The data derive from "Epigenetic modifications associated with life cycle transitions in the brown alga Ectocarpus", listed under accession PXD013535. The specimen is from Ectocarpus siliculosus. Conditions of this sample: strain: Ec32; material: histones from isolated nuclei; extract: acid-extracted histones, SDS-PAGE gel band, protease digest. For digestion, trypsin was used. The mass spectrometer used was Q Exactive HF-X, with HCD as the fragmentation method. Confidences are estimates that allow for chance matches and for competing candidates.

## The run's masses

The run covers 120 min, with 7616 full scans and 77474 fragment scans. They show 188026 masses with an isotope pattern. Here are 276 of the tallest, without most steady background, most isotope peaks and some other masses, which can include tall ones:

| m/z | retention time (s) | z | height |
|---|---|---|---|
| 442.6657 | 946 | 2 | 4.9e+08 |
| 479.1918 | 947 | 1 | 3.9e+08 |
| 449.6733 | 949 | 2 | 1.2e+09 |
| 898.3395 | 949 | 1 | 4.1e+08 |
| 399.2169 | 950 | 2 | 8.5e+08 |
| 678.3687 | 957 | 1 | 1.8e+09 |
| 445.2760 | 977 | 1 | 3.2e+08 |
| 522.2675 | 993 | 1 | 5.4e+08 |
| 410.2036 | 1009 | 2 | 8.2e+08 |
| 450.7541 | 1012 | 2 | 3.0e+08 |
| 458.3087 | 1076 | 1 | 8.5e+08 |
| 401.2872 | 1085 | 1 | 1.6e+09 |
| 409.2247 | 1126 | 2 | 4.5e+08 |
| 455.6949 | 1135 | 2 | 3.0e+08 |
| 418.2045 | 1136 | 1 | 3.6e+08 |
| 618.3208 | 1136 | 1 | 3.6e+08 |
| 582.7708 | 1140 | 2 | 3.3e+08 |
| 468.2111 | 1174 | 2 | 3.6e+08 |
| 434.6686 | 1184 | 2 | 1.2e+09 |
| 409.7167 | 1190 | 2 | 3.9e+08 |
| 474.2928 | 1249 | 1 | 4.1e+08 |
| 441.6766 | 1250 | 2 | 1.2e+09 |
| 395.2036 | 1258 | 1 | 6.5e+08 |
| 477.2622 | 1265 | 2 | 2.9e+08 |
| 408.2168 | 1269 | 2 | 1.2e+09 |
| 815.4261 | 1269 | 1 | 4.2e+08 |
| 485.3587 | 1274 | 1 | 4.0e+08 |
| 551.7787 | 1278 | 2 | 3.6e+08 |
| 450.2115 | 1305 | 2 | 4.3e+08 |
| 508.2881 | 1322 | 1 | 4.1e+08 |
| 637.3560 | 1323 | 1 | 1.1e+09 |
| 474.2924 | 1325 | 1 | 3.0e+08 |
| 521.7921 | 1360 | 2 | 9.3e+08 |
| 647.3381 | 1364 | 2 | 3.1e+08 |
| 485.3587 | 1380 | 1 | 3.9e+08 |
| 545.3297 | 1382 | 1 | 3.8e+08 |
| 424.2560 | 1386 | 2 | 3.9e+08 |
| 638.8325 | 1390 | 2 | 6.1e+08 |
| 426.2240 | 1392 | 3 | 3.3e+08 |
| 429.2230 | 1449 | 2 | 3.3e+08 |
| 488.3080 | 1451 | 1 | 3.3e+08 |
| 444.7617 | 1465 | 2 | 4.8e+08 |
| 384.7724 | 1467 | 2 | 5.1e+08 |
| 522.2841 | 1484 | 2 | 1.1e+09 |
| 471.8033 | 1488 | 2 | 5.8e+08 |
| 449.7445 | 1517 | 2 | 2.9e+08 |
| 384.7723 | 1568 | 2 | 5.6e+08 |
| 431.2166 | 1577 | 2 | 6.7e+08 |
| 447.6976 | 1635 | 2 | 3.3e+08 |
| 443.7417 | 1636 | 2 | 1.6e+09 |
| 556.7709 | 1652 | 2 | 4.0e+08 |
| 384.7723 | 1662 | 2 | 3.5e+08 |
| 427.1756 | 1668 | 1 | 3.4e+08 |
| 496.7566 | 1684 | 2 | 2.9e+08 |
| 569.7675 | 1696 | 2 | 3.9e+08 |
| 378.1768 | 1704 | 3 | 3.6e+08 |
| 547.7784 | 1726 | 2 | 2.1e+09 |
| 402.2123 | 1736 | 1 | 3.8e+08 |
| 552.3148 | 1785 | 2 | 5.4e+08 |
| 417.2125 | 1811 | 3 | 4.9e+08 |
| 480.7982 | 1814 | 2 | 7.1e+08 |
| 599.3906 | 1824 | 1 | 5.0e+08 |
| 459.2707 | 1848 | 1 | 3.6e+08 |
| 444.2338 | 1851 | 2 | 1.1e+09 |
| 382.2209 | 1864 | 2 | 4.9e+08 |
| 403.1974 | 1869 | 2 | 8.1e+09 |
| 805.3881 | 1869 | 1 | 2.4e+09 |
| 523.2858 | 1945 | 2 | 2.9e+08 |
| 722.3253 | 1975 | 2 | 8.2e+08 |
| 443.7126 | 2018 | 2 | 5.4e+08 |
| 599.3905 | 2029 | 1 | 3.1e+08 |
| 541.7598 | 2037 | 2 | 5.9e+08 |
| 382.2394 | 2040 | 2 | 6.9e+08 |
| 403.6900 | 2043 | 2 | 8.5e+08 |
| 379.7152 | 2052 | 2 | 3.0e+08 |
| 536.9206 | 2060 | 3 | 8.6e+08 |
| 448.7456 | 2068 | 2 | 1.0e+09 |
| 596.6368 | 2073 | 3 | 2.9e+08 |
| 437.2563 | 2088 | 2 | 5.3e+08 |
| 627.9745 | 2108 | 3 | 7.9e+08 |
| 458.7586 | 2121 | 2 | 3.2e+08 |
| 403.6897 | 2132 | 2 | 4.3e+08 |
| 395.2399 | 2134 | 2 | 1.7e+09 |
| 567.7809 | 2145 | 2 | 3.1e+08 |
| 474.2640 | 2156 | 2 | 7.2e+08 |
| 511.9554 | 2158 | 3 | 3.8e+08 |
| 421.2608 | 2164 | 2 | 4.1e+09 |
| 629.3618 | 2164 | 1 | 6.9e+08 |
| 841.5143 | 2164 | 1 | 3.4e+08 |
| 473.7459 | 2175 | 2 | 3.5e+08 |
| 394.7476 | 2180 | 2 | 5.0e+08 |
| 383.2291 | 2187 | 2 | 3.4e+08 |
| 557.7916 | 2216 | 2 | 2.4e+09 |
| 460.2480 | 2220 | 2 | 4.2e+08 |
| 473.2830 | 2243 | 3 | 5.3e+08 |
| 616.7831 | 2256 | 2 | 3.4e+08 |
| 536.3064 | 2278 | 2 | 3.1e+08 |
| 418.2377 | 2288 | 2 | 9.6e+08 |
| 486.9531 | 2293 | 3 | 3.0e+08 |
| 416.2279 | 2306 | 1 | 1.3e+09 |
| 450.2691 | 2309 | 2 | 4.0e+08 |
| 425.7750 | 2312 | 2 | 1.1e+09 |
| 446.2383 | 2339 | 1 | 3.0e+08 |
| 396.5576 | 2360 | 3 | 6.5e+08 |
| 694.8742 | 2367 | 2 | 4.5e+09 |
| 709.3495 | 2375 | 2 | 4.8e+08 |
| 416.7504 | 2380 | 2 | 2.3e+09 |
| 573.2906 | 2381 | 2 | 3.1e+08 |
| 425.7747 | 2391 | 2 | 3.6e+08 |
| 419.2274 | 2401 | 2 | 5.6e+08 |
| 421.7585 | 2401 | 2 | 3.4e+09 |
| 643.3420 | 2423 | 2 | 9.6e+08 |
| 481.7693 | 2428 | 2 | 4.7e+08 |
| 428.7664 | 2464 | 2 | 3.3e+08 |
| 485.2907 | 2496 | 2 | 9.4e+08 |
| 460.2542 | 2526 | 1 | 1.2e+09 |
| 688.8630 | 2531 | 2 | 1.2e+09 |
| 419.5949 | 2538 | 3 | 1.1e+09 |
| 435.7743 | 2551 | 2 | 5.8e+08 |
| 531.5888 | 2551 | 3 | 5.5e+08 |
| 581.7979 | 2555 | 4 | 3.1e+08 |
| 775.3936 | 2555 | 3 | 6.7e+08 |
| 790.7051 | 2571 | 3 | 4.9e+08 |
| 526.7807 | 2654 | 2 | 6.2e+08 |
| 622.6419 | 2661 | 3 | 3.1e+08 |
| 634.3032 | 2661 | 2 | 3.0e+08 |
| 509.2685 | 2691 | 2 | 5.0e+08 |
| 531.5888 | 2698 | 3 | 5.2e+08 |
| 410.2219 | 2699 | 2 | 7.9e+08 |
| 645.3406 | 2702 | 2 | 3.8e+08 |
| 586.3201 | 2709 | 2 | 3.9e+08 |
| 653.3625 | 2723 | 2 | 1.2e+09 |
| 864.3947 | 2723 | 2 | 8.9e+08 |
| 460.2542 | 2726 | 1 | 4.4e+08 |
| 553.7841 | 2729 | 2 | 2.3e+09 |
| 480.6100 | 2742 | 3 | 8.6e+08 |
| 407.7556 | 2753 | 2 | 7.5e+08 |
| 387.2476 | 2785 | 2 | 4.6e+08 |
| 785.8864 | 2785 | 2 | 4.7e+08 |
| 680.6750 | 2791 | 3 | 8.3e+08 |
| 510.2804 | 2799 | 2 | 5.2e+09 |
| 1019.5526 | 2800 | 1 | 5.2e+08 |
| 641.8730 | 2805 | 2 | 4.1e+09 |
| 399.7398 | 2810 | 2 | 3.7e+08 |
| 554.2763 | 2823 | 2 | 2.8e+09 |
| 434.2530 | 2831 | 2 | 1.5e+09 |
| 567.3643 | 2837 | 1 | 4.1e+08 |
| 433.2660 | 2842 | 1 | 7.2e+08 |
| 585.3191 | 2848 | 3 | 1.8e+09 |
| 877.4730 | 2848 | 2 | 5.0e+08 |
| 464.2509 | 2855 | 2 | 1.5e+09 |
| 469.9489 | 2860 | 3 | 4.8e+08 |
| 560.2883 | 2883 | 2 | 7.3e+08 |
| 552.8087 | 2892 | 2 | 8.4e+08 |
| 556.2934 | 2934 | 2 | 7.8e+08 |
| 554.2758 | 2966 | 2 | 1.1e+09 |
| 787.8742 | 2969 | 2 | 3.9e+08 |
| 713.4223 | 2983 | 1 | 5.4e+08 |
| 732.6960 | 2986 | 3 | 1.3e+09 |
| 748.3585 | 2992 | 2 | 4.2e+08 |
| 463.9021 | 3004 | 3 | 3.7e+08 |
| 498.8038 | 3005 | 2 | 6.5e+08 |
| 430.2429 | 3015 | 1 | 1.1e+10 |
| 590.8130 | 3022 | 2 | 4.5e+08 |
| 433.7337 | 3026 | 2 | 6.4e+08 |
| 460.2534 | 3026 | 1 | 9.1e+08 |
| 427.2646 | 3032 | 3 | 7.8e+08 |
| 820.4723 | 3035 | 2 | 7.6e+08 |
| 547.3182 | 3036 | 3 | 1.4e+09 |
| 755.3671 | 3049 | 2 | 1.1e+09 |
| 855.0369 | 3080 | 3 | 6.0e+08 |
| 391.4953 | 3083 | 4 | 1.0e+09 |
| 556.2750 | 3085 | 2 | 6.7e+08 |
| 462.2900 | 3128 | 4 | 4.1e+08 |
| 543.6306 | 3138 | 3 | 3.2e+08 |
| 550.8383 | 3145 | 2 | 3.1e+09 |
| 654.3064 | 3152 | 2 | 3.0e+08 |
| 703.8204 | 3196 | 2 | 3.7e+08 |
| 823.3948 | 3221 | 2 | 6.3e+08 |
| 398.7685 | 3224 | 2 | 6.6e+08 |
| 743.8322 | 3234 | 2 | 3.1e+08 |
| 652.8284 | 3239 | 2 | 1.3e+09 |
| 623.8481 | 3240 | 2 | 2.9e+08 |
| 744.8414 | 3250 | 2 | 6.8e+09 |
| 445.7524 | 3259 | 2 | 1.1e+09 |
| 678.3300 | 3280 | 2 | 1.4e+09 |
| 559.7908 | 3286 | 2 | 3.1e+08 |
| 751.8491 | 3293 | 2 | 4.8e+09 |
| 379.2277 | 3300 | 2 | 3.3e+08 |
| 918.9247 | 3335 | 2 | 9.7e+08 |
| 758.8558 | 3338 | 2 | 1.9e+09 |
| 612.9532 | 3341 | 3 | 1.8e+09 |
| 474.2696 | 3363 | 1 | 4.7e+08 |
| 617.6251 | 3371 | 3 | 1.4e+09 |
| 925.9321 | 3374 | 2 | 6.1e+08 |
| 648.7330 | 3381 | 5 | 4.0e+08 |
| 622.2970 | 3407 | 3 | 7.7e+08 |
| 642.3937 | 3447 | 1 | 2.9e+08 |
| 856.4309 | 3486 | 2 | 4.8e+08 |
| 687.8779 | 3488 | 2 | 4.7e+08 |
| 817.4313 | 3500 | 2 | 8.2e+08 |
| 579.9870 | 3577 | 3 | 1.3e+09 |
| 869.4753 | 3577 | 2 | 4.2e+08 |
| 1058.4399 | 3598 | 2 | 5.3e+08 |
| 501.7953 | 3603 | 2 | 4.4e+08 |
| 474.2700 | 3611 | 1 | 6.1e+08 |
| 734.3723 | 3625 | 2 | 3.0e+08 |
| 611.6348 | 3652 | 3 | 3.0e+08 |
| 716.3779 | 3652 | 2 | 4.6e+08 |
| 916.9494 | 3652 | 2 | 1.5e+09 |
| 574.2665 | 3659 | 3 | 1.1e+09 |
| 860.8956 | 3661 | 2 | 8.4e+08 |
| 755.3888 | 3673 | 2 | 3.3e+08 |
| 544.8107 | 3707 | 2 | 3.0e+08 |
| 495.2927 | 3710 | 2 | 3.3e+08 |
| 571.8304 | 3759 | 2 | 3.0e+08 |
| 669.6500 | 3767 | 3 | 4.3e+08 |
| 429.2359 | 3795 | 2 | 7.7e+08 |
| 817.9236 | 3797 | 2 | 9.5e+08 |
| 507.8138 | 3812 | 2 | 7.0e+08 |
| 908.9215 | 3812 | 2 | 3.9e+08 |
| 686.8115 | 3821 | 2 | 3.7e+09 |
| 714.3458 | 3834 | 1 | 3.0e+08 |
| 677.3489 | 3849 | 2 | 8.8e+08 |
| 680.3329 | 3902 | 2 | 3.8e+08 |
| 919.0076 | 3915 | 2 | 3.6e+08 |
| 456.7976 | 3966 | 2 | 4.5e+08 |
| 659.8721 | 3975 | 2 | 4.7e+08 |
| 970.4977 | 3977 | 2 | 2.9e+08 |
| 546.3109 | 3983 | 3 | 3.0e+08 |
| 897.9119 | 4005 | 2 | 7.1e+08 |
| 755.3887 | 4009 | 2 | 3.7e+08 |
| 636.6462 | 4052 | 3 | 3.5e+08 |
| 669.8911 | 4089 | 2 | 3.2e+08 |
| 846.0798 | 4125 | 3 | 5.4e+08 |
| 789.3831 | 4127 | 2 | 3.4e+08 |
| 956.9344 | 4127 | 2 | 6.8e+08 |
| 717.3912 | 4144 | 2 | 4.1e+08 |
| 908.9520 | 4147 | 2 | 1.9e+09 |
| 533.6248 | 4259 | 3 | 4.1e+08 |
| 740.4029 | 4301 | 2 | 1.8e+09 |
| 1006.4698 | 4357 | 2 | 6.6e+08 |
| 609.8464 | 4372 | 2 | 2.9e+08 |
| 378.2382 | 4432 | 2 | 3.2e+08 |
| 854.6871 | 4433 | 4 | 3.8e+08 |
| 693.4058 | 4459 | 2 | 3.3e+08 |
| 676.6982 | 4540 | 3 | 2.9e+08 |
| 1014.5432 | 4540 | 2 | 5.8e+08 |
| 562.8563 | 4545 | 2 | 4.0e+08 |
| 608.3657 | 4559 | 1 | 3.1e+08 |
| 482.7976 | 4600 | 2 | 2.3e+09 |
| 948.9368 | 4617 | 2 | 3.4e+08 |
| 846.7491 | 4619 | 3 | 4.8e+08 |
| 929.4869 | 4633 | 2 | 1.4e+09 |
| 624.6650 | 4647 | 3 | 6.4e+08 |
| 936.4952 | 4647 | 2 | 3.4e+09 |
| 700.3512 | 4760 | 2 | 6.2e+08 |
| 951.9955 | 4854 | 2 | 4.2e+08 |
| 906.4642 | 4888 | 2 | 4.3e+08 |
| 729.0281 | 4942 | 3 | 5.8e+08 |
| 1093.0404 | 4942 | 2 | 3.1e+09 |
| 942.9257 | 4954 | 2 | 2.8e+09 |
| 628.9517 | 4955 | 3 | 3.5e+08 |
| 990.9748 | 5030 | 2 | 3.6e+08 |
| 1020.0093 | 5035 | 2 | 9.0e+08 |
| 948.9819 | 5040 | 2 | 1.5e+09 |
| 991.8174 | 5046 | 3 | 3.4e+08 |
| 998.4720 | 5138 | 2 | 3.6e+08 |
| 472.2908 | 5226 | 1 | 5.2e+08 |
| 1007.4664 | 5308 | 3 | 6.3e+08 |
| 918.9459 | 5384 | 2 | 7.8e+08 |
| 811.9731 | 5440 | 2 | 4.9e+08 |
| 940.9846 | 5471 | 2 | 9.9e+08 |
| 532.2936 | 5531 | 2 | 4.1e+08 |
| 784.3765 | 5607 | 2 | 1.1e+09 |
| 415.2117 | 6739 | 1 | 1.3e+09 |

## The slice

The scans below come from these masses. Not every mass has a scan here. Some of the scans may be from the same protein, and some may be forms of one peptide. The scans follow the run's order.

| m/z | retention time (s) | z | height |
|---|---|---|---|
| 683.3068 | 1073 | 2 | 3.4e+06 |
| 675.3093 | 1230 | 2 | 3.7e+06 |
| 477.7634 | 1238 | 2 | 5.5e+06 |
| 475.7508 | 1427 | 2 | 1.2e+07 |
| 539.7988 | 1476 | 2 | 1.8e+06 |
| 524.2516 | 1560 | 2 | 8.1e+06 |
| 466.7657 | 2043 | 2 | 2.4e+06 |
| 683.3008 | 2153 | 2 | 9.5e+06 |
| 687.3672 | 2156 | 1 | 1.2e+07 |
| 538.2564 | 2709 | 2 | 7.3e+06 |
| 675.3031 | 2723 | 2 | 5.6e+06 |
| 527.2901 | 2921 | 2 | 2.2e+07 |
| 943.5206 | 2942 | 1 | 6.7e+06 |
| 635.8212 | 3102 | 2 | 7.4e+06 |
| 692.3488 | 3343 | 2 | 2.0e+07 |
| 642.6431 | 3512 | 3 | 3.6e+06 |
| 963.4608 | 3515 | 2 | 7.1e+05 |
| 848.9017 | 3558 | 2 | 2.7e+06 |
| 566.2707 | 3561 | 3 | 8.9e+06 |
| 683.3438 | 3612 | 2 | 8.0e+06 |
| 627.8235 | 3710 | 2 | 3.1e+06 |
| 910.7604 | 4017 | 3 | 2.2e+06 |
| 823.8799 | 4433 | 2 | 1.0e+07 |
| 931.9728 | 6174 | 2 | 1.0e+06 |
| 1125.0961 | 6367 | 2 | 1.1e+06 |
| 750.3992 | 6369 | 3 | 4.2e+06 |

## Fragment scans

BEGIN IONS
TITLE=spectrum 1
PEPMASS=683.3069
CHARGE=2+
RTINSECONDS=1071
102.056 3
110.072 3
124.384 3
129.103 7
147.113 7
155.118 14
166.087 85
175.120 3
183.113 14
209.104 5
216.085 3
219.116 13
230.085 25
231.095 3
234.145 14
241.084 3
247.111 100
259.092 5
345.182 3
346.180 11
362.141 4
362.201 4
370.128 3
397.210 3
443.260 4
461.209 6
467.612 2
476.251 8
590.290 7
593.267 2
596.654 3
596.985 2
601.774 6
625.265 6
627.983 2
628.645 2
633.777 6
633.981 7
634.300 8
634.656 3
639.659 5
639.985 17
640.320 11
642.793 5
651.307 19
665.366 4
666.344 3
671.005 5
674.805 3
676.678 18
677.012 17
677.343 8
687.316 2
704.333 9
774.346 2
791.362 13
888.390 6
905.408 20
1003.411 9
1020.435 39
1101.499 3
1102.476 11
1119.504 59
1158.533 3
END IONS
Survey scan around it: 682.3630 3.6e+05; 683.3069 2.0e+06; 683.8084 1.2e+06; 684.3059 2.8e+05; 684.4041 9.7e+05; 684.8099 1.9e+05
Sequence: VM[Oxidation]VDNSNNNQSK - very high
Peak assignments: 147.113: y1; 234.145: y2; 362.201: y3; 476.251: y4; 590.290: y5; 704.333: y6; 791.362: y7; 905.408: y8; 1020.435: y9; 1119.504: y10; 633.777: y11²⁺; 247.111: b2; 346.180: b3; 461.209: b4; 129.103: y1-H2O; 345.182: y3-NH3; 774.346: y7-NH3; 888.390: y8-NH3; 1003.411: y9-NH3; 1101.499: y10-H2O; 1102.476: y10-NH3; 601.774: y11-CH4SO²⁺; 625.265: y11-NH3²⁺; 183.113: b2-CH4SO; 397.210: b4-CH4SO; 219.116: a2; 651.307: p-CH4SO²⁺; 362.141: internal M[Oxidation]VD

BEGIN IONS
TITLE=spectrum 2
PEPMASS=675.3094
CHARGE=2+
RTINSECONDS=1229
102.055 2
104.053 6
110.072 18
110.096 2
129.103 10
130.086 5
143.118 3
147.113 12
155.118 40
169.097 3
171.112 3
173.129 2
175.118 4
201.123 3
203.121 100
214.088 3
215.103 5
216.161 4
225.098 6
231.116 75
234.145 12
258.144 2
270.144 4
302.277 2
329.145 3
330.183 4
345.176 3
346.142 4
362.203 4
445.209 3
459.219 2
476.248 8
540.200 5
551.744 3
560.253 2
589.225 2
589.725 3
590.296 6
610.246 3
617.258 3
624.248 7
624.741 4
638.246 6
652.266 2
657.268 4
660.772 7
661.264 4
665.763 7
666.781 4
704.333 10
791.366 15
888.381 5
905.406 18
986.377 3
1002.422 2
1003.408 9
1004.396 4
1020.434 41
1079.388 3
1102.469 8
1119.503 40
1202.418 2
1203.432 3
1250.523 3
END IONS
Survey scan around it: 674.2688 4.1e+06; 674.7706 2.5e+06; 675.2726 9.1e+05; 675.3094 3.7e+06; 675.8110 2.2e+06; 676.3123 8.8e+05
Against scan 1, the neutral mass is about 16.00 Da lighter. The peaks in common include that scan's y3, y4, y5, y6, y7, y8, y9 and y10. Moved by the same mass: scan 1's b2 to 231.116, b3 to 330.183, b4 to 445.209.
Sequence: VMVDNSNNNQSK - very high
Peak assignments: 147.113: y1; 234.145: y2; 362.203: y3; 476.248: y4; 590.296: y5; 704.333: y6; 791.366: y7; 905.406: y8; 1020.434: y9; 1119.503: y10; 560.253: y10²⁺; 231.116: b2; 330.183: b3; 445.209: b4; 129.103: y1-H2O; 130.086: y1-NH3; 345.176: y3-NH3; 459.219: y4-NH3; 888.381: y8-NH3; 1002.422: y9-H2O; 1003.408: y9-NH3; 1102.469: y10-NH3; 551.744: y10-NH3²⁺; 617.258: y11-NH3²⁺; 203.121: a2; 215.103: internal VD; 329.145: internal VDN; 346.142: internal MVD; 104.053: M immonium

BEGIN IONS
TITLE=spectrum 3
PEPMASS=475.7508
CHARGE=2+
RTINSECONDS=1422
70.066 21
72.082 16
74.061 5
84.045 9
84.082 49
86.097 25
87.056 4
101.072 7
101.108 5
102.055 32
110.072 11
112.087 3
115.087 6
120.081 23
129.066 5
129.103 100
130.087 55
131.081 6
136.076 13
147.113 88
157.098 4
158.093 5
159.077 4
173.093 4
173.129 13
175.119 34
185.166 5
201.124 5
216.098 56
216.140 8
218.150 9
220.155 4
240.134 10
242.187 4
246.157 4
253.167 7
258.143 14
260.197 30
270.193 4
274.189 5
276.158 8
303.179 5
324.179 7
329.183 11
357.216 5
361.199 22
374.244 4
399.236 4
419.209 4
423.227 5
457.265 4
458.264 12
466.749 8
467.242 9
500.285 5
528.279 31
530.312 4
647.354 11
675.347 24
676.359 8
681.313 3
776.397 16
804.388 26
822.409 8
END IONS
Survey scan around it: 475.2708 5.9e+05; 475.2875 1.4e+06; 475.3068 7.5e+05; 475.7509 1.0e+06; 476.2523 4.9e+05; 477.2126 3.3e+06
Sequence: LREEFEK - very high
Peak assignments: 147.113: y1; 276.158: y2; 423.227: y3; 681.313: y5; 419.209: y6²⁺; 270.193: b2; 399.236: b3; 528.279: b4; 675.347: b5; 804.388: b6; 129.103: y1-H2O; 130.087: y1-NH3; 258.143: y2-H2O; 253.167: b2-NH3; 500.285: a4; 647.354: a5; 776.397: a6; 466.749: p-H2O²⁺; 467.242: p-NH3²⁺; 84.045: E-H2O immonium; 84.082: K-NH3 immonium; 86.097: L/I immonium; 101.108: K immonium; 102.055: E immonium; 112.087: R-NH3 immonium; 120.081: F immonium

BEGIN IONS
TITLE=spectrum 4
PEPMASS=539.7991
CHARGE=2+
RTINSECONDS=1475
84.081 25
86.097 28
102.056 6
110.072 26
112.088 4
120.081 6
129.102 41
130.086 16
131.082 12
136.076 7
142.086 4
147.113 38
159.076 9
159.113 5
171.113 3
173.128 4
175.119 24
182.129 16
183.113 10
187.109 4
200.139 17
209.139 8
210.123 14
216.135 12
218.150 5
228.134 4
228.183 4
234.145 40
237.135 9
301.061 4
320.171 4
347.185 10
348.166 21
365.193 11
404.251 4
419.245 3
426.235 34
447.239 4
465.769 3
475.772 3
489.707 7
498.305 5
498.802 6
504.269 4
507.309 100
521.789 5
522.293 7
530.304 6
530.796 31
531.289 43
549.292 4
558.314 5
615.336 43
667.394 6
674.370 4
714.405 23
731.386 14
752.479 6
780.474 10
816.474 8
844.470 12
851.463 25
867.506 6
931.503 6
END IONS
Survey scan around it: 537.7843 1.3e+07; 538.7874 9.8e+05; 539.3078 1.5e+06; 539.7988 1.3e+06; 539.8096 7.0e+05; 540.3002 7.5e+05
Sequence: QVHVGHFVR - very high
Peak assignments: 175.119: y1; 558.314: y4; 615.336: y5; 714.405: y6; 851.463: y7; 426.235: y7²⁺; 475.772: y8²⁺; 228.134: b2; 365.193: b3; 210.123: b2-H2O; 347.185: b3-H2O; 348.166: b3-NH3; 447.239: b4-NH3; 200.139: a2; 530.796: p-H2O²⁺; 531.289: p-NH3²⁺; 110.072: H immonium; 112.088: R-NH3 immonium; 120.081: F immonium

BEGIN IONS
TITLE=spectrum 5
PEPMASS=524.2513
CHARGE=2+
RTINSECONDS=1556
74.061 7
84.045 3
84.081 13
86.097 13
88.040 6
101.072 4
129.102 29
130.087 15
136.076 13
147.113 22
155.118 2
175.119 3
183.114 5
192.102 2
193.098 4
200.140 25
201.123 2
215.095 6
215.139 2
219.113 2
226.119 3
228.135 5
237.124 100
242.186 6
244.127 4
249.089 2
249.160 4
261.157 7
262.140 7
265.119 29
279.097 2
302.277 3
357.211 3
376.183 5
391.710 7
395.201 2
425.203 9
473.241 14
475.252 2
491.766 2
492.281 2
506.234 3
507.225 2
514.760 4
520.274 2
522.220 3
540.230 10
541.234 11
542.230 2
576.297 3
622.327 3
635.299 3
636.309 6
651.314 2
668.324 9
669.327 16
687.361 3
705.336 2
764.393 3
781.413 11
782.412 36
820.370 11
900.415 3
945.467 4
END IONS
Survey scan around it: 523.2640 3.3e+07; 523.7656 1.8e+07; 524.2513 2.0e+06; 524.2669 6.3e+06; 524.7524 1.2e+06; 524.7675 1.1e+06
Sequence: NLDETVDNK - very high
Peak assignments: 147.113: y1; 261.157: y2; 376.183: y3; 475.252: y4; 576.297: y5; 705.336: y6; 820.370: y7; 228.135: b2; 129.102: y1-H2O; 130.087: y1-NH3; 244.127: y2-NH3; 200.140: a2; 74.061: T immonium; 84.045: E-H2O immonium; 84.081: K-NH3 immonium; 86.097: L/I immonium; 88.040: D immonium
Likely interfering peptide: TYLKDYDK/2 at m/z 523.26, with 262.140: y2; 265.119: b2; 425.203: y3; 540.230: y4; 668.324: y5; 781.413: y6

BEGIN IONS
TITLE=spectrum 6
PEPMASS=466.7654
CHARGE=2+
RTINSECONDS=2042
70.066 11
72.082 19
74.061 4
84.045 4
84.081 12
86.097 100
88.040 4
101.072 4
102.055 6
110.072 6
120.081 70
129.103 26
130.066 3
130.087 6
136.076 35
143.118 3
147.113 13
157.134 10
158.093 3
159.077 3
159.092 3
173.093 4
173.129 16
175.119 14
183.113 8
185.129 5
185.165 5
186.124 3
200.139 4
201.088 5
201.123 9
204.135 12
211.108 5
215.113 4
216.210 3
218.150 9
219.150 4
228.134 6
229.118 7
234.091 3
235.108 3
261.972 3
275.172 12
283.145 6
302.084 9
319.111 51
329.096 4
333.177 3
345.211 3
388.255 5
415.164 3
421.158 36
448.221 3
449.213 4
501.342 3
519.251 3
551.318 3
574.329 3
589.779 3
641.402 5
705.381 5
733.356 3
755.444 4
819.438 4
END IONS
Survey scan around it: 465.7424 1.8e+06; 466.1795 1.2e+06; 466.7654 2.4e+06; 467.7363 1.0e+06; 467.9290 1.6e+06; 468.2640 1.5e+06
Sequence: INGM[Oxidation]LIAGK - very high
Peak assignments: 147.113: y1; 204.135: y2; 275.172: y3; 388.255: y4; 501.342: y5; 819.438: y8; 228.134: b2; 129.103: y1-H2O; 130.087: y1-NH3; 186.124: y2-H2O; 641.402: y7-CH4SO; 755.444: y8-CH4SO; 211.108: b2-NH3; 415.164: b4-NH3; 200.139: a2; 84.081: K-NH3 immonium; 86.097: L/I immonium

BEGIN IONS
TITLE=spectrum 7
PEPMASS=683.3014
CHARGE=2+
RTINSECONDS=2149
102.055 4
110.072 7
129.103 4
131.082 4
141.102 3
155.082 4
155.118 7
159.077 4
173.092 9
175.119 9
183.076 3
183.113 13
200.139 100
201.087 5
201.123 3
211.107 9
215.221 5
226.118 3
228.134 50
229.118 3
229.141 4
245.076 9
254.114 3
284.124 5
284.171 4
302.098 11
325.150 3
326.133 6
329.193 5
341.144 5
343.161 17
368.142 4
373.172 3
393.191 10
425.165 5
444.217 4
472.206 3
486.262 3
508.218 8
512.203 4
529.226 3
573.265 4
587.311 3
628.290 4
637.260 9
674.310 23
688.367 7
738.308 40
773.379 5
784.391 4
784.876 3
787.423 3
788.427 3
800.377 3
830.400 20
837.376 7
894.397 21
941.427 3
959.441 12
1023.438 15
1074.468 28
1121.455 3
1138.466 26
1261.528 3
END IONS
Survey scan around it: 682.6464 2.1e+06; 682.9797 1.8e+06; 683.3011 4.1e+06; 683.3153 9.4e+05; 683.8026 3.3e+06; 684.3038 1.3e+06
Sequence: NLDEGVTEDAM[Oxidation]R - very high
Peak assignments: 175.119: y1; 393.191: y3; 508.218: y4; 637.260: y5; 738.308: y6; 837.376: y7; 894.397: y8; 1023.438: y9; 1138.466: y10; 228.134: b2; 343.161: b3; 472.206: b4; 529.226: b5; 628.290: b6; 329.193: y3-CH4SO; 444.217: y4-CH4SO; 573.265: y5-CH4SO; 674.310: y6-CH4SO; 773.379: y7-CH4SO; 830.400: y8-CH4SO; 959.441: y9-CH4SO; 1074.468: y10-CH4SO; 211.107: b2-NH3; 325.150: b3-H2O; 326.133: b3-NH3; 512.203: b5-NH3; 200.139: a2; 183.113: internal VT-H2O; 201.123: internal VT; 229.118: internal LD; 245.076: internal DE; 302.098: internal DEG; 102.055: E immonium

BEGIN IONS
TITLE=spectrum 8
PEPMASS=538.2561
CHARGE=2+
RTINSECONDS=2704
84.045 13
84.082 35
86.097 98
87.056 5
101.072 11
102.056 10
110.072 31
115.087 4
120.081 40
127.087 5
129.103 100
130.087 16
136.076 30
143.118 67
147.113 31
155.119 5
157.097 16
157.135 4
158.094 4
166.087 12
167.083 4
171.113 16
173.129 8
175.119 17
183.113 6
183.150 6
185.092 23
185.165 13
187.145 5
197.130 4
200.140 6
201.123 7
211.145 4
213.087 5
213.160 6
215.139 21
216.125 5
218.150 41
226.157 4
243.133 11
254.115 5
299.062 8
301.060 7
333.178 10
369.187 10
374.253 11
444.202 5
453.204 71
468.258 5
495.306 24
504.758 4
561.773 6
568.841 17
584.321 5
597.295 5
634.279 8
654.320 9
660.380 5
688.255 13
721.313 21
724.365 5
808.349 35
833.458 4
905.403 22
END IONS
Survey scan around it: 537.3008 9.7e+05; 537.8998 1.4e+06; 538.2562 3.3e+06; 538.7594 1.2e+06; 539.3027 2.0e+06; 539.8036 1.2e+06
Sequence: GLPSSWDDAK - very high
Peak assignments: 147.113: y1; 218.150: y2; 333.178: y3; 634.279: y5; 721.313: y6; 808.349: y7; 905.403: y8; 453.204: y8²⁺; 171.113: b2; 129.103: y1-H2O; 130.087: y1-NH3; 200.140: y2-H2O; 201.123: y2-NH3; 444.202: y8-H2O²⁺; 143.118: a2; 157.097: internal PS-CO; 167.083: internal PS-H2O; 183.150: internal LP-CO; 185.092: internal PS; 211.145: internal LP; 688.255: internal PSSWDD; 84.082: K-NH3 immonium; 86.097: L/I immonium

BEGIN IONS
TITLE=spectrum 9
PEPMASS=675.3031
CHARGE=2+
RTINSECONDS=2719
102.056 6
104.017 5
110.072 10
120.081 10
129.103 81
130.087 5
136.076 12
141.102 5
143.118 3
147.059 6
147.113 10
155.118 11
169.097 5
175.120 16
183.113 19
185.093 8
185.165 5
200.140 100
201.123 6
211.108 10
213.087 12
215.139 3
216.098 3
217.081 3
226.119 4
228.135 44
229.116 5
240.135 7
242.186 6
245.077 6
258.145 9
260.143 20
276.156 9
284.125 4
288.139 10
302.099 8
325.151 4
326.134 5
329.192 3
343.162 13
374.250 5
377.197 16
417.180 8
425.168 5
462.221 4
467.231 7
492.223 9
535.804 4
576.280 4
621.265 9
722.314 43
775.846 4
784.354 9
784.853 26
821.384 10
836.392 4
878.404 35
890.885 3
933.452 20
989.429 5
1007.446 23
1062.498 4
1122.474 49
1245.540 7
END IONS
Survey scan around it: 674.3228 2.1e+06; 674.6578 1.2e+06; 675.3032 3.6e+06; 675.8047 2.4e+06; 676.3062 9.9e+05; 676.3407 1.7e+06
Compared with scan 7, this peptide measures about 16.00 Da lighter. The peaks in common include that scan's b2, b3 and y1. Shifted by that mass: scan 7's y3 to 377.197, y4 to 492.223, y5 to 621.265, y6 to 722.314, y7 to 821.384.
Sequence: NLDEGVTEDAMR - very high
Peak assignments: 175.120: y1; 377.197: y3; 492.223: y4; 621.265: y5; 722.314: y6; 821.384: y7; 878.404: y8; 1007.446: y9; 1122.474: y10; 228.135: b2; 343.162: b3; 989.429: y9-H2O; 211.108: b2-NH3; 325.151: b3-H2O; 326.134: b3-NH3; 200.140: a2; 183.113: internal VT-H2O; 201.123: internal VT; 217.081: internal DE-CO; 229.116: internal LD; 240.135: internal GVT-H2O; 245.077: internal DE; 258.145: internal GVT; 302.099: internal DEG; 102.056: E immonium

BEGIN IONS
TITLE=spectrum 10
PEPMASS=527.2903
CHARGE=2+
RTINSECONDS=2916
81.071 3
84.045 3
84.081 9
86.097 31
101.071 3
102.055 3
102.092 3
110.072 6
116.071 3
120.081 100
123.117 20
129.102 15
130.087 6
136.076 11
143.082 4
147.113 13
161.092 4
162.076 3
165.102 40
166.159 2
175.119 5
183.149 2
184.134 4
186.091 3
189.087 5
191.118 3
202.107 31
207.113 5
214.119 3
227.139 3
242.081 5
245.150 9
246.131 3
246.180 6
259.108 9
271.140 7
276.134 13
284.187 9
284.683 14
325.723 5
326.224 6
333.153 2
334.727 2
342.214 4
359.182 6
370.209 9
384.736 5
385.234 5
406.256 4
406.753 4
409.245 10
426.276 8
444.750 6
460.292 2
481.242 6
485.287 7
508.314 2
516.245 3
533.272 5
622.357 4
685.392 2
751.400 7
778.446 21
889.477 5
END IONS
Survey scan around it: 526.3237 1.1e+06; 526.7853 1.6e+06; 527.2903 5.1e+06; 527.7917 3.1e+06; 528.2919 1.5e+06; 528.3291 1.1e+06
Sequence: FQGVNVYVK - very high
Peak assignments: 147.113: y1; 246.180: y2; 409.245: y3; 508.314: y4; 622.357: y5; 778.446: y7; 276.134: b2; 333.153: b3; 129.102: y1-H2O; 130.087: y1-NH3; 889.477: y8-NH3; 259.108: b2-NH3; 271.140: internal GVN; 370.209: internal GVNV; 84.045: Q-NH3 immonium; 84.081: K-NH3 immonium; 101.071: Q immonium; 120.081: F immonium; 136.076: Y immonium

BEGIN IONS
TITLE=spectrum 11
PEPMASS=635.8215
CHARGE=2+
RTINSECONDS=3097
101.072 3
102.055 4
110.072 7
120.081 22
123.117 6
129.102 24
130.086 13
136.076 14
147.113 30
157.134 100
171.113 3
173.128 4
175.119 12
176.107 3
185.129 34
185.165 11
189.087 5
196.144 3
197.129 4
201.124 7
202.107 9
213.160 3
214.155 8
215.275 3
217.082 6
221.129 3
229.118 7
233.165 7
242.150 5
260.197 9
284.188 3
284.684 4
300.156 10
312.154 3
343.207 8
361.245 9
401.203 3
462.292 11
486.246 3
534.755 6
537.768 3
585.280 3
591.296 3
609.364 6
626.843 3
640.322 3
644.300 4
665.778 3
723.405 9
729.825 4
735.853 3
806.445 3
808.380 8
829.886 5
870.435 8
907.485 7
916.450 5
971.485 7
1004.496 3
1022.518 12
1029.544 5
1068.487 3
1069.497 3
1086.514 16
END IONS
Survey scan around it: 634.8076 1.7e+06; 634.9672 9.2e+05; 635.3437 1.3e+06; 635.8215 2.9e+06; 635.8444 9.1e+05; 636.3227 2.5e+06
Sequence: ALDTM[Oxidation]NFTTIK - very high
Peak assignments: 147.113: y1; 260.197: y2; 361.245: y3; 462.292: y4; 609.364: y5; 723.405: y6; 870.435: y7; 971.485: y8; 486.246: y8²⁺; 1086.514: y9; 185.129: b2; 300.156: b3; 401.203: b4; 129.102: y1-H2O; 130.086: y1-NH3; 806.445: y7-CH4SO; 907.485: y8-CH4SO; 1022.518: y9-CH4SO; 1069.497: y9-NH3; 534.755: y9-H2O²⁺; 591.296: y10-H2O²⁺; 157.134: a2; 189.087: internal DT-CO; 201.124: internal LD-CO; 217.082: internal DT; 229.118: internal LD; 120.081: F immonium

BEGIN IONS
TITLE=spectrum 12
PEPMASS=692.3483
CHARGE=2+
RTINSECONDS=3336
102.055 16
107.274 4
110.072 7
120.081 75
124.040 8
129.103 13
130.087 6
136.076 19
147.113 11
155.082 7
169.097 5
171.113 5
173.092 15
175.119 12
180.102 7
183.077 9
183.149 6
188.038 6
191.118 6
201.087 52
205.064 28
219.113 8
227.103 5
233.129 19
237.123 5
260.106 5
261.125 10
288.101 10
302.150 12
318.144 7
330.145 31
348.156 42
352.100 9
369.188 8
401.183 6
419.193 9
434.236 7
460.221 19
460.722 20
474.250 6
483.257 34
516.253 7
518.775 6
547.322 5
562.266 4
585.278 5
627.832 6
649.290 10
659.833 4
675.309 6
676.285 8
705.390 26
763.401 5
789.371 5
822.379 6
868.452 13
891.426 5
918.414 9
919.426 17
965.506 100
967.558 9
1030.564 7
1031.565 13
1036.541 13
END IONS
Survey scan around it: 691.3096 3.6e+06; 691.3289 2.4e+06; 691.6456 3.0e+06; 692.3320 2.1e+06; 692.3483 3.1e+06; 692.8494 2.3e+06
Sequence: EAFAPYGTITSAR - very high
Peak assignments: 175.119: y1; 434.236: y4; 547.322: y5; 705.390: y7; 868.452: y8; 965.506: y9; 483.257: y9²⁺; 1036.541: y10; 518.775: y10²⁺; 627.832: y12²⁺; 201.087: b2; 348.156: b3; 419.193: b4; 474.250: y9-H2O²⁺; 183.077: b2-H2O; 330.145: b3-H2O; 401.183: b4-H2O; 102.055: a1; 173.092: a2; 169.097: internal AP; 191.118: internal AF-CO; 219.113: internal AF; 233.129: internal PY-CO; 261.125: internal PY; 318.144: internal PYG; 120.081: F immonium; 136.076: Y immonium

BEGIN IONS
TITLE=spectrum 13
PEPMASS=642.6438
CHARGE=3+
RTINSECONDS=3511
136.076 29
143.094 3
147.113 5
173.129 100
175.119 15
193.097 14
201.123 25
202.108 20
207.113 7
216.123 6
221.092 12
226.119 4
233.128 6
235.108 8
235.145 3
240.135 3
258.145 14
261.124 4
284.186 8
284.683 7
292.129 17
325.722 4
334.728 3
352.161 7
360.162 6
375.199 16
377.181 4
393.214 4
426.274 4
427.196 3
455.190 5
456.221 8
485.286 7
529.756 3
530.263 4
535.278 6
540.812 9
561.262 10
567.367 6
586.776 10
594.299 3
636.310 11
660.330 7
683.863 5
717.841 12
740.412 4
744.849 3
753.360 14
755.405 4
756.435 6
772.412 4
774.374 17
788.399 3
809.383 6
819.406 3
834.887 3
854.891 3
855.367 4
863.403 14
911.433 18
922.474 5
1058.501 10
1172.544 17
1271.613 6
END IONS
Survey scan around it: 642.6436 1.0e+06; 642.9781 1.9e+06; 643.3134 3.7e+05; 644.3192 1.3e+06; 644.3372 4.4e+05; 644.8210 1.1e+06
Sequence: SLGYAYVNFHNVADAER - very high
Peak assignments: 175.119: y1; 375.199: y3; 561.262: y5; 660.330: y6; 774.374: y7; 911.433: y8; 456.221: y8²⁺; 1058.501: y9; 529.756: y9²⁺; 1172.544: y10; 586.776: y10²⁺; 1271.613: y11; 636.310: y11²⁺; 717.841: y12²⁺; 753.360: y13²⁺; 834.887: y14²⁺; 863.403: y15²⁺; 201.123: b2; 258.145: b3; 744.849: y13-NH3²⁺; 854.891: y15-NH3²⁺; 240.135: b3-H2O; 173.129: a2; 193.097: internal GY-CO; 207.113: internal YA-CO; 221.092: internal GY; 235.108: internal YA; 292.129: internal GYA; 377.181: internal YVN; 455.190: internal GYAY; 136.076: Y immonium

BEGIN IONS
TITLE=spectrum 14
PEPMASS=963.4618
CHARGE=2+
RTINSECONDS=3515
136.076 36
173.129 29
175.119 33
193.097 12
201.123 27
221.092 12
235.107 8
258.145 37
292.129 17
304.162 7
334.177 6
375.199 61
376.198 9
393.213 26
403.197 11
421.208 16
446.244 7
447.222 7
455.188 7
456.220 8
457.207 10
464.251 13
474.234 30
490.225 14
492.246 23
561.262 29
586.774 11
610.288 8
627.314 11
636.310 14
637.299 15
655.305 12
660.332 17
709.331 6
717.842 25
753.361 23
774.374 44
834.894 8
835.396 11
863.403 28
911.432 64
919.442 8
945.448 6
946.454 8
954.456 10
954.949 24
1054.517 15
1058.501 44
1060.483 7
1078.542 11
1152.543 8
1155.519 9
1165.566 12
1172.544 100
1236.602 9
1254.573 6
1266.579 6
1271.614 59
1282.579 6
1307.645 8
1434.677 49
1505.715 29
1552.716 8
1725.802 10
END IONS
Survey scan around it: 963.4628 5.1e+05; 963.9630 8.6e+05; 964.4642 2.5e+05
Same neutral mass as scan 13, in a different charge state and at about the same time. Recurring here: scan 13's y10, y10²⁺, y11, y11²⁺, y12²⁺, y13²⁺, y14²⁺ and y15²⁺.
Sequence: SLGYAYVNFHNVADAER - very high
Peak assignments: 175.119: y1; 304.162: y2; 375.199: y3; 490.225: y4; 561.262: y5; 660.332: y6; 774.374: y7; 911.432: y8; 456.220: y8²⁺; 1058.501: y9; 1172.544: y10; 586.774: y10²⁺; 1271.614: y11; 636.310: y11²⁺; 1434.677: y12; 717.842: y12²⁺; 1505.715: y13; 753.361: y13²⁺; 834.894: y14²⁺; 1725.802: y15; 863.403: y15²⁺; 201.123: b2; 258.145: b3; 421.208: b4; 492.246: b5; 655.305: b6; 1152.543: b10; 1155.519: y10-NH3; 709.331: y12-NH3²⁺; 403.197: b4-H2O; 474.234: b5-H2O; 637.299: b6-H2O; 173.129: a2; 393.213: a4; 464.251: a5; 627.314: a6; 954.456: p-H2O²⁺; 954.949: p-NH3²⁺; 193.097: internal GY-CO; 221.092: internal GY; 235.107: internal YA; 292.129: internal GYA; 334.177: internal LGY; 136.076: Y immonium; 835.396: y14²⁺ M+1

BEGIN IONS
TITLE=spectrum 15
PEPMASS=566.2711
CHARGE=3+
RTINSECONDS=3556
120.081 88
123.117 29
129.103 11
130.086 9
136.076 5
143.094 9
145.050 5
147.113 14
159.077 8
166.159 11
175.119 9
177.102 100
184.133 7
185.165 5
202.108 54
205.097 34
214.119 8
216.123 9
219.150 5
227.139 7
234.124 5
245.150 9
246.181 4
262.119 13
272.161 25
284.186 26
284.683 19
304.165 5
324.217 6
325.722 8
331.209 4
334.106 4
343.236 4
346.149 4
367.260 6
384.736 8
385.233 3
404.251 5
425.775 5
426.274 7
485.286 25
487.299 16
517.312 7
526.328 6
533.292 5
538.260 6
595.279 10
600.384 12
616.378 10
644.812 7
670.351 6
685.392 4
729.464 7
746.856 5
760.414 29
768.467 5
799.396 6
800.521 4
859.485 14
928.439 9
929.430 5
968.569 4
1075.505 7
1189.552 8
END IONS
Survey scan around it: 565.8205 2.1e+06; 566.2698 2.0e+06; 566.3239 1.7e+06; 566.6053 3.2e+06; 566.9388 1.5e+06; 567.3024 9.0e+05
Sequence: GFGFVNFEEHESAVK - very high
Peak assignments: 147.113: y1; 246.181: y2; 404.251: y4; 533.292: y5; 670.351: y6; 799.396: y7; 928.439: y8; 1075.505: y9; 538.260: y9²⁺; 1189.552: y10; 595.279: y10²⁺; 644.812: y11²⁺; 746.856: y13²⁺; 205.097: b2; 262.119: b3; 129.103: y1-H2O; 130.086: y1-NH3; 177.102: a2; 234.124: a3; 214.119: internal VN; 304.165: internal GFV; 120.081: F immonium
Likely interfering peptide: TGLVC[Carbamidomethyl]LGVGVR/2 at m/z 565.82, with 159.077: b2; 175.119: y1; 272.161: b3; 331.209: y3; 487.299: y5; 600.384: y6; 760.414: y7; 859.485: y8

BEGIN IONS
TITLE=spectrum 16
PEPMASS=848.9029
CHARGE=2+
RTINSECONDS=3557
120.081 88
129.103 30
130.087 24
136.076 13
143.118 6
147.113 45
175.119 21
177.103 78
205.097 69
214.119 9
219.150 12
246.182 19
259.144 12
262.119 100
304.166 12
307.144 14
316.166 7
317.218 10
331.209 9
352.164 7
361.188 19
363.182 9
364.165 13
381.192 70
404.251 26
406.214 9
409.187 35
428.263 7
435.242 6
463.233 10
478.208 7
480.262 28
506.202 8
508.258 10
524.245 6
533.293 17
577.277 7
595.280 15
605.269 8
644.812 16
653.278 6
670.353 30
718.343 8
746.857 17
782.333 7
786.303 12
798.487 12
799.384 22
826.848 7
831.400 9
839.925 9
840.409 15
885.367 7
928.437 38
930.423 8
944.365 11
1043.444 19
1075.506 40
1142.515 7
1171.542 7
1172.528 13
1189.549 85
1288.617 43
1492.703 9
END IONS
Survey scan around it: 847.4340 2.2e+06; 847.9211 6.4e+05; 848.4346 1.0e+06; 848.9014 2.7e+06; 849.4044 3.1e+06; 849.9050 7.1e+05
The same neutral mass as scan 15, at another charge and at about the same time. Shared peaks include that scan's y5, y6, y8, y9, y10, y10²⁺, y11²⁺ and y13²⁺.
Sequence: GFGFVNFEEHESAVK - very high
Peak assignments: 147.113: y1; 246.182: y2; 317.218: y3; 404.251: y4; 533.293: y5; 670.353: y6; 928.437: y8; 1075.506: y9; 1189.549: y10; 595.280: y10²⁺; 1288.617: y11; 644.812: y11²⁺; 718.343: y12²⁺; 1492.703: y13; 746.857: y13²⁺; 205.097: b2; 262.119: b3; 409.187: b4; 508.258: b5; 129.103: y1-H2O; 130.087: y1-NH3; 1171.542: y10-H2O; 1172.528: y10-NH3; 605.269: b6-NH3; 177.103: a2; 381.192: a4; 480.262: a5; 214.119: internal VN; 304.166: internal GFV; 352.164: internal FGF; 361.188: internal FVN; 120.081: F immonium

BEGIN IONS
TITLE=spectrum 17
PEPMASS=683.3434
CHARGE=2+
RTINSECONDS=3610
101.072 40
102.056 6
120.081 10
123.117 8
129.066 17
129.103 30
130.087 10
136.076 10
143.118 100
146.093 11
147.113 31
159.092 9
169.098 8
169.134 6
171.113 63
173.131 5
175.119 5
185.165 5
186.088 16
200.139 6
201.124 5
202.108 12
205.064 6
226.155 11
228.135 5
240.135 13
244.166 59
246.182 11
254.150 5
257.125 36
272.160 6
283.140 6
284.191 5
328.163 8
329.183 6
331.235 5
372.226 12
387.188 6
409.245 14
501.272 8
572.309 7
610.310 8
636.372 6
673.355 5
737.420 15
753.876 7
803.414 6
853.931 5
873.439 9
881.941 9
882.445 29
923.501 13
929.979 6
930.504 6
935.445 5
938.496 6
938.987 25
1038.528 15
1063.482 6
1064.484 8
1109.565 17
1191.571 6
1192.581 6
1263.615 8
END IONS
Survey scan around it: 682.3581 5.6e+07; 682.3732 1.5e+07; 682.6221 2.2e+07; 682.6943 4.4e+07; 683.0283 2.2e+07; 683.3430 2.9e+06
Sequence: AGQADWTNLYVK - very high
Peak assignments: 147.113: y1; 246.182: y2; 409.245: y3; 636.372: y5; 737.420: y6; 923.501: y7; 1038.528: y8; 1109.565: y9; 129.066: b2; 257.125: b3; 328.163: b4; 129.103: y1-H2O; 130.087: y1-NH3; 610.310: y10-H2O²⁺; 101.072: a2; 329.183: internal TNL; 136.076: Y immonium; 159.092: W immonium

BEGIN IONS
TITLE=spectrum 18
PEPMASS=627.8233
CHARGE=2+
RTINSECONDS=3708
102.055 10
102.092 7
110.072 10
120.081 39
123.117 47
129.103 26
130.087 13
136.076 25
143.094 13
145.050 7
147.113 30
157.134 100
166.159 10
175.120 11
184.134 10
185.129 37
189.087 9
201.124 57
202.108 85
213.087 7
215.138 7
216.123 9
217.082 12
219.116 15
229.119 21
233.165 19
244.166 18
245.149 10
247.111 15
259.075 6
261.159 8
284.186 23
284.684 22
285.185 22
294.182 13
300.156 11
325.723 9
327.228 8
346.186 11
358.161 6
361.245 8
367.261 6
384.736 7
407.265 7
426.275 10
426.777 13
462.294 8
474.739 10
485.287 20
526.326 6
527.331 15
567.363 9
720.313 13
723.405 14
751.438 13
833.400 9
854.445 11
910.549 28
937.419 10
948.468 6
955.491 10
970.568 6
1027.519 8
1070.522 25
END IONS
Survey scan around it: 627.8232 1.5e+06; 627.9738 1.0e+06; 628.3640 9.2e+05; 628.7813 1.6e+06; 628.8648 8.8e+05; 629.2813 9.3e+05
Against scan 11, this peptide measures about 16.00 Da lighter. The peaks in common include scan 11's b2, b3, y1, y3, y4 and y6. Shifted by that mass: that scan's y7 to 854.445, y8 to 955.491, y9 to 1070.522.
Sequence: ALDTMNFTTIK - very high
Peak assignments: 147.113: y1; 361.245: y3; 462.294: y4; 723.405: y6; 854.445: y7; 955.491: y8; 1070.522: y9; 185.129: b2; 300.156: b3; 129.103: y1-H2O; 130.087: y1-NH3; 157.134: a2; 120.081: F immonium
Likely interfering peptide: DIEM[Oxidation]GTSVIFK/2 at m/z 628.32, with 229.119: b2; 294.182: y2; 358.161: b3; 407.265: y3; 751.438: y7; 1027.519: y9

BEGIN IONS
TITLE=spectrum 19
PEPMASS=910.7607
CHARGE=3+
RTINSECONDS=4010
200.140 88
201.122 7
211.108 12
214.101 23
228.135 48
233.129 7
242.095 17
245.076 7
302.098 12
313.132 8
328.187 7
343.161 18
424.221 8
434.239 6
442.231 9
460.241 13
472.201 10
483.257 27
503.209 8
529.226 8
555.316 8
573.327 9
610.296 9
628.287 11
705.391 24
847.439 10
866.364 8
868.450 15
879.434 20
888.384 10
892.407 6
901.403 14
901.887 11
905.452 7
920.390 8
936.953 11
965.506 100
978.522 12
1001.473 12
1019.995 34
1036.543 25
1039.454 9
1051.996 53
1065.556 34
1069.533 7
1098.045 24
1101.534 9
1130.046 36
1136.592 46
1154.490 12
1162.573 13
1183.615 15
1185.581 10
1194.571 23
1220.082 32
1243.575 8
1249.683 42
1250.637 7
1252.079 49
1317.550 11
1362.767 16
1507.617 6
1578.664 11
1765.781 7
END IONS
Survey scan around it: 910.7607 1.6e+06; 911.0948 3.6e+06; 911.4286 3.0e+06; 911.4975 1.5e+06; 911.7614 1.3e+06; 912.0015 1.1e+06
Compared with scan 7, this peptide measures about 1364.67 Da heavier. The peaks in common include scan 7's b2, b3, b4, b5 and b6.
Sequence: NLDEGVTEDAM[Oxidation]REAFAPYGTITSAR - very high
Peak assignments: 434.239: y4; 705.391: y7; 868.450: y8; 965.506: y9; 483.257: y9²⁺; 1036.543: y10; 1183.615: y11; 879.434: y16²⁺; 936.953: y17²⁺; 1001.473: y18²⁺; 1051.996: y19²⁺; 1101.534: y20²⁺; 1130.046: y21²⁺; 1194.571: y22²⁺; 1252.079: y23²⁺; 228.135: b2; 343.161: b3; 472.201: b4; 529.226: b5; 628.287: b6; 1765.781: b16; 847.439: y16-CH4SO²⁺; 1019.995: y19-CH4SO²⁺; 1069.533: y20-CH4SO²⁺; 1098.045: y21-CH4SO²⁺; 1220.082: y23-CH4SO²⁺; 1243.575: y23-NH3²⁺; 211.108: b2-NH3; 200.140: a2; 201.122: internal VT; 245.076: internal DE; 302.098: internal DEG

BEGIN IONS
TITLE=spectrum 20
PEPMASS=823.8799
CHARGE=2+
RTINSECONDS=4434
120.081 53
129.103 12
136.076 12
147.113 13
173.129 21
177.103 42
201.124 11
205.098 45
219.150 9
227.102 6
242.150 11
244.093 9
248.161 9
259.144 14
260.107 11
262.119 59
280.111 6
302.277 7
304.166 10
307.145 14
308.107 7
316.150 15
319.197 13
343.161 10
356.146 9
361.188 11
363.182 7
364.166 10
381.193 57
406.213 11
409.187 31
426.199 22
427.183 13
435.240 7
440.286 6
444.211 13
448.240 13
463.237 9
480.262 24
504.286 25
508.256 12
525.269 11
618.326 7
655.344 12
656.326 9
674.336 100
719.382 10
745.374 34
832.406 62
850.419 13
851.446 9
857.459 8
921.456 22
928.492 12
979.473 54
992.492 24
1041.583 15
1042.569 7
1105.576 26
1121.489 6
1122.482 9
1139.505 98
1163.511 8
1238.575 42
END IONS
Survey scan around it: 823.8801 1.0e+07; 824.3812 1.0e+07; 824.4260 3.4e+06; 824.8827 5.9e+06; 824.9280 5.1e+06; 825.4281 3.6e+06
Sequence: GFGFVC[Carbamidomethyl]FSAPEEATK - very high
Peak assignments: 147.113: y1; 248.161: y2; 319.197: y3; 448.240: y4; 674.336: y6; 745.374: y7; 832.406: y8; 979.473: y9; 1139.505: y10; 1238.575: y11; 205.098: b2; 262.119: b3; 409.187: b4; 508.256: b5; 129.103: y1-H2O; 656.326: y6-H2O; 1121.489: y10-H2O; 1122.482: y10-NH3; 177.103: a2; 381.193: a4; 480.262: a5; 227.102: internal PE; 260.107: internal VC[Carbamidomethyl]; 280.111: internal C[Carbamidomethyl]F-CO; 304.166: internal GFV; 308.107: internal C[Carbamidomethyl]F; 356.146: internal PEE; 427.183: internal APEE; 120.081: F immonium
Likely interfering peptide: TVDAGVLAAMTNPM[Oxidation]LK/2 at m/z 824.43, with 201.124: b2; 316.150: b3; 444.211: b5; 504.286: y4; 618.326: y5; 719.382: y6; 850.419: y7; 921.456: y8; 992.492: y9; 1105.576: y10

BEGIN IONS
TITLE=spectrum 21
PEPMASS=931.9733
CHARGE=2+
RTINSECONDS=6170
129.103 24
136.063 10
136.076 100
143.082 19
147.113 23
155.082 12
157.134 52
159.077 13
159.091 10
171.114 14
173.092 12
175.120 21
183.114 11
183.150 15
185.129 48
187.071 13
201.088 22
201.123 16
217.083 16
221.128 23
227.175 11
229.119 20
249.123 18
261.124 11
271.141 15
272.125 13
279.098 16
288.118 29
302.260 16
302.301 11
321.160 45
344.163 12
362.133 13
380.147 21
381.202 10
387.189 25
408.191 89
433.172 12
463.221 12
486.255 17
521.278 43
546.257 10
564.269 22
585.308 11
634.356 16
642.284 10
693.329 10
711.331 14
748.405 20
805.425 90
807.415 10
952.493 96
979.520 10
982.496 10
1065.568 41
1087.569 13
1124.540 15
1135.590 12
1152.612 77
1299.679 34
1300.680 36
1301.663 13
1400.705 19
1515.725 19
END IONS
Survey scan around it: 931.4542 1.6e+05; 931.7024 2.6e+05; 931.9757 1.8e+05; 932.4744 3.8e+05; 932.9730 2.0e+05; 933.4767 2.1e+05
Sequence: ALYDTFSLFGNILSC[Propionamide]K - high
Peak assignments: 147.113: y1; 321.160: y2; 408.191: y3; 521.278: y4; 634.356: y5; 748.405: y6; 805.425: y7; 952.493: y8; 1065.568: y9; 1152.612: y10; 1299.679: y11; 1400.705: y12; 185.129: b2; 463.221: b4; 564.269: b5; 711.331: b6; 129.103: y1-H2O; 1135.590: y10-NH3; 546.257: b5-H2O; 693.329: b6-H2O; 157.134: a2; 183.114: internal SL-H2O; 201.123: internal SL; 217.083: internal DT; 221.128: internal TF-CO; 227.175: internal IL; 249.123: internal TF; 279.098: internal YD; 362.133: internal YDT-H2O; 380.147: internal YDT; 136.076: Y immonium; 1300.680: y11 M+1

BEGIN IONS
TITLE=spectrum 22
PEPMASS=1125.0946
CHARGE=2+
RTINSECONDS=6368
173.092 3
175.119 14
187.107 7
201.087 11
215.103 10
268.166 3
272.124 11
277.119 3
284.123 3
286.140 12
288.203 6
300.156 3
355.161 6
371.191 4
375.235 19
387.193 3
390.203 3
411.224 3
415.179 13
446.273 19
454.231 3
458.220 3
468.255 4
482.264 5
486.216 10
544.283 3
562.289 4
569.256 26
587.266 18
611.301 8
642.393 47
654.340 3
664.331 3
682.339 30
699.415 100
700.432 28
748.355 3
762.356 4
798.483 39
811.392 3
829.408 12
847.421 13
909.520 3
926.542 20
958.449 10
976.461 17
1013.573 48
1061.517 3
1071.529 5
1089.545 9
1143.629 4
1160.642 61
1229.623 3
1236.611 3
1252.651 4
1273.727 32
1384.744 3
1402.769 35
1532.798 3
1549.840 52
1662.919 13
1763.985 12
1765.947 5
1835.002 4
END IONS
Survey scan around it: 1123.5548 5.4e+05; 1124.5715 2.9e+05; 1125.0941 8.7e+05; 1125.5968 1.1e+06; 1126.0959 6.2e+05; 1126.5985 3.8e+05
Sequence: DVAEATLFEIFSQVGPVASIR - very high
Peak assignments: 175.119: y1; 288.203: y2; 375.235: y3; 446.273: y4; 642.393: y6; 699.415: y7; 798.483: y8; 926.542: y9; 1013.573: y10; 1160.642: y11; 1273.727: y12; 1402.769: y13; 1549.840: y14; 1662.919: y15; 1835.002: y17; 215.103: b2; 286.140: b3; 415.179: b4; 486.216: b5; 587.266: b6; 847.421: b8; 976.461: b9; 1089.545: b10; 1236.611: b11; 909.520: y9-NH3; 1532.798: y14-NH3; 569.256: b6-H2O; 682.339: b7-H2O; 829.408: b8-H2O; 958.449: b9-H2O; 1071.529: b10-H2O; 187.107: a2; 173.092: internal AT; 201.087: internal AE; 268.166: internal PVA; 272.124: internal AEA; 277.119: internal FE; 300.156: internal VAE; 371.191: internal VAEA; 390.203: internal LFE

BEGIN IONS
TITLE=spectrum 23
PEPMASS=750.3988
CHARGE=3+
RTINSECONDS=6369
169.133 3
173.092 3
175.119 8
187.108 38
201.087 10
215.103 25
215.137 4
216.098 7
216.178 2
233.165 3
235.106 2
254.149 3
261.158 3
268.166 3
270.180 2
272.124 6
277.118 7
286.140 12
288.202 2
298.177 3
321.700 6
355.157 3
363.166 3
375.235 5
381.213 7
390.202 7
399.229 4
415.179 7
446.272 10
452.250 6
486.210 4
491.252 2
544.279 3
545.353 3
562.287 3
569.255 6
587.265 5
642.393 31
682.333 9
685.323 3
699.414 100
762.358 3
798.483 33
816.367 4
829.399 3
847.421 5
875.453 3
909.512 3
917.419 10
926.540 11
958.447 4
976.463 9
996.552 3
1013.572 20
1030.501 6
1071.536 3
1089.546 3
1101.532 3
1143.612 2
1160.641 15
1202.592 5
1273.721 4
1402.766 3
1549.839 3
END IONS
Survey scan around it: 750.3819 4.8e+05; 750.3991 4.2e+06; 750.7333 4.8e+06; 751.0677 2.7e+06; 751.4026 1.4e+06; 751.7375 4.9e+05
Same neutral mass as scan 22, in a different charge state and at about the same time. Recurring here: scan 22's y7, y8, y9, y10, y11, y12, y13 and y14.
Sequence: DVAEATLFEIFSQVGPVASIR - very high
Peak assignments: 175.119: y1; 288.202: y2; 375.235: y3; 446.272: y4; 642.393: y6; 321.700: y6²⁺; 699.414: y7; 798.483: y8; 926.540: y9; 1013.572: y10; 1160.641: y11; 1273.721: y12; 1402.766: y13; 1549.839: y14; 215.103: b2; 286.140: b3; 415.179: b4; 587.265: b6; 847.421: b8; 976.463: b9; 1089.546: b10; 909.512: y9-NH3; 996.552: y10-NH3; 1143.612: y11-NH3; 569.255: b6-H2O; 682.333: b7-H2O; 958.447: b9-H2O; 1071.536: b10-H2O; 187.108: a2; 173.092: internal AT; 201.087: internal AE; 215.137: internal TL; 216.098: internal SQ; 233.165: internal LF-CO; 235.106: internal FS; 254.149: internal VGP; 261.158: internal LF; 268.166: internal PVA; 272.124: internal AEA; 277.118: internal FE; 363.166: internal FSQ; 390.202: internal LFE; 491.252: internal TLFE

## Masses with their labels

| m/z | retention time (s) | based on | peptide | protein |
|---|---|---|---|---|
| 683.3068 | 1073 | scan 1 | VM[Oxidation]VDNSNNNQSK | PABP |
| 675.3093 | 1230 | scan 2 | VMVDNSNNNQSK | PABP |
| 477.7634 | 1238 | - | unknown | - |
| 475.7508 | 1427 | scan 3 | LREEFEK | PABP |
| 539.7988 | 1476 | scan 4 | QVHVGHFVR | PABP |
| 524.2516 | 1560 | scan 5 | NLDETVDNK | PABP |
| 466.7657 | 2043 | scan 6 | INGM[Oxidation]LIAGK | PABP |
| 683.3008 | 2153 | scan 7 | NLDEGVTEDAM[Oxidation]R | PABP |
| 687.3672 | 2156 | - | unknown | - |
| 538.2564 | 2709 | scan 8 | GLPSSWDDAK | PABP |
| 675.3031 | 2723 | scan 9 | NLDEGVTEDAMR | PABP |
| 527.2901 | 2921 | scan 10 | FQGVNVYVK | PABP |
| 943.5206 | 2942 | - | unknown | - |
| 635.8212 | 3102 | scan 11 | ALDTM[Oxidation]NFTTIK | PABP |
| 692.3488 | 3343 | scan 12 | EAFAPYGTITSAR | PABP |
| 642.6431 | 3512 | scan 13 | SLGYAYVNFHNVADAER | PABP |
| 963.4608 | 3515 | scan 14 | SLGYAYVNFHNVADAER | PABP |
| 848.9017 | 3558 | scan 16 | GFGFVNFEEHESAVK | PABP |
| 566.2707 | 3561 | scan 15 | GFGFVNFEEHESAVK | PABP |
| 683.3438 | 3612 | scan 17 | AGQADWTNLYVK | PABP |
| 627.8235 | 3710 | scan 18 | ALDTMNFTTIK | PABP |
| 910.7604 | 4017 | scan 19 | NLDEGVTEDAM[Oxidation]REAFAPYGTITSAR | PABP |
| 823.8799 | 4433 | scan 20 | GFGFVC[Carbamidomethyl]FSAPEEATK | PABP |
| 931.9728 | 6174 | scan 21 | ALYDTFSLFGNILSC[Propionamide]K | PABP |
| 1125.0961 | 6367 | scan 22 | DVAEATLFEIFSQVGPVASIR | PABP |
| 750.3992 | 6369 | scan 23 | DVAEATLFEIFSQVGPVASIR | PABP |

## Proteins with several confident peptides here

- Scans 1, 2, 3, 4, 5, 6, 7, 8, 9, 10, 11, 12, 13, 14, 15, 16, 17, 18, 19, 20, 21, 22 and 23: 17 peptides of Polyadenylate-binding protein (PABP, D8LTD5). These scans cover residues 52-72, 82-109, 136-160, 190-207, 212-240, 274-288 and 337-397 of its 688 residues.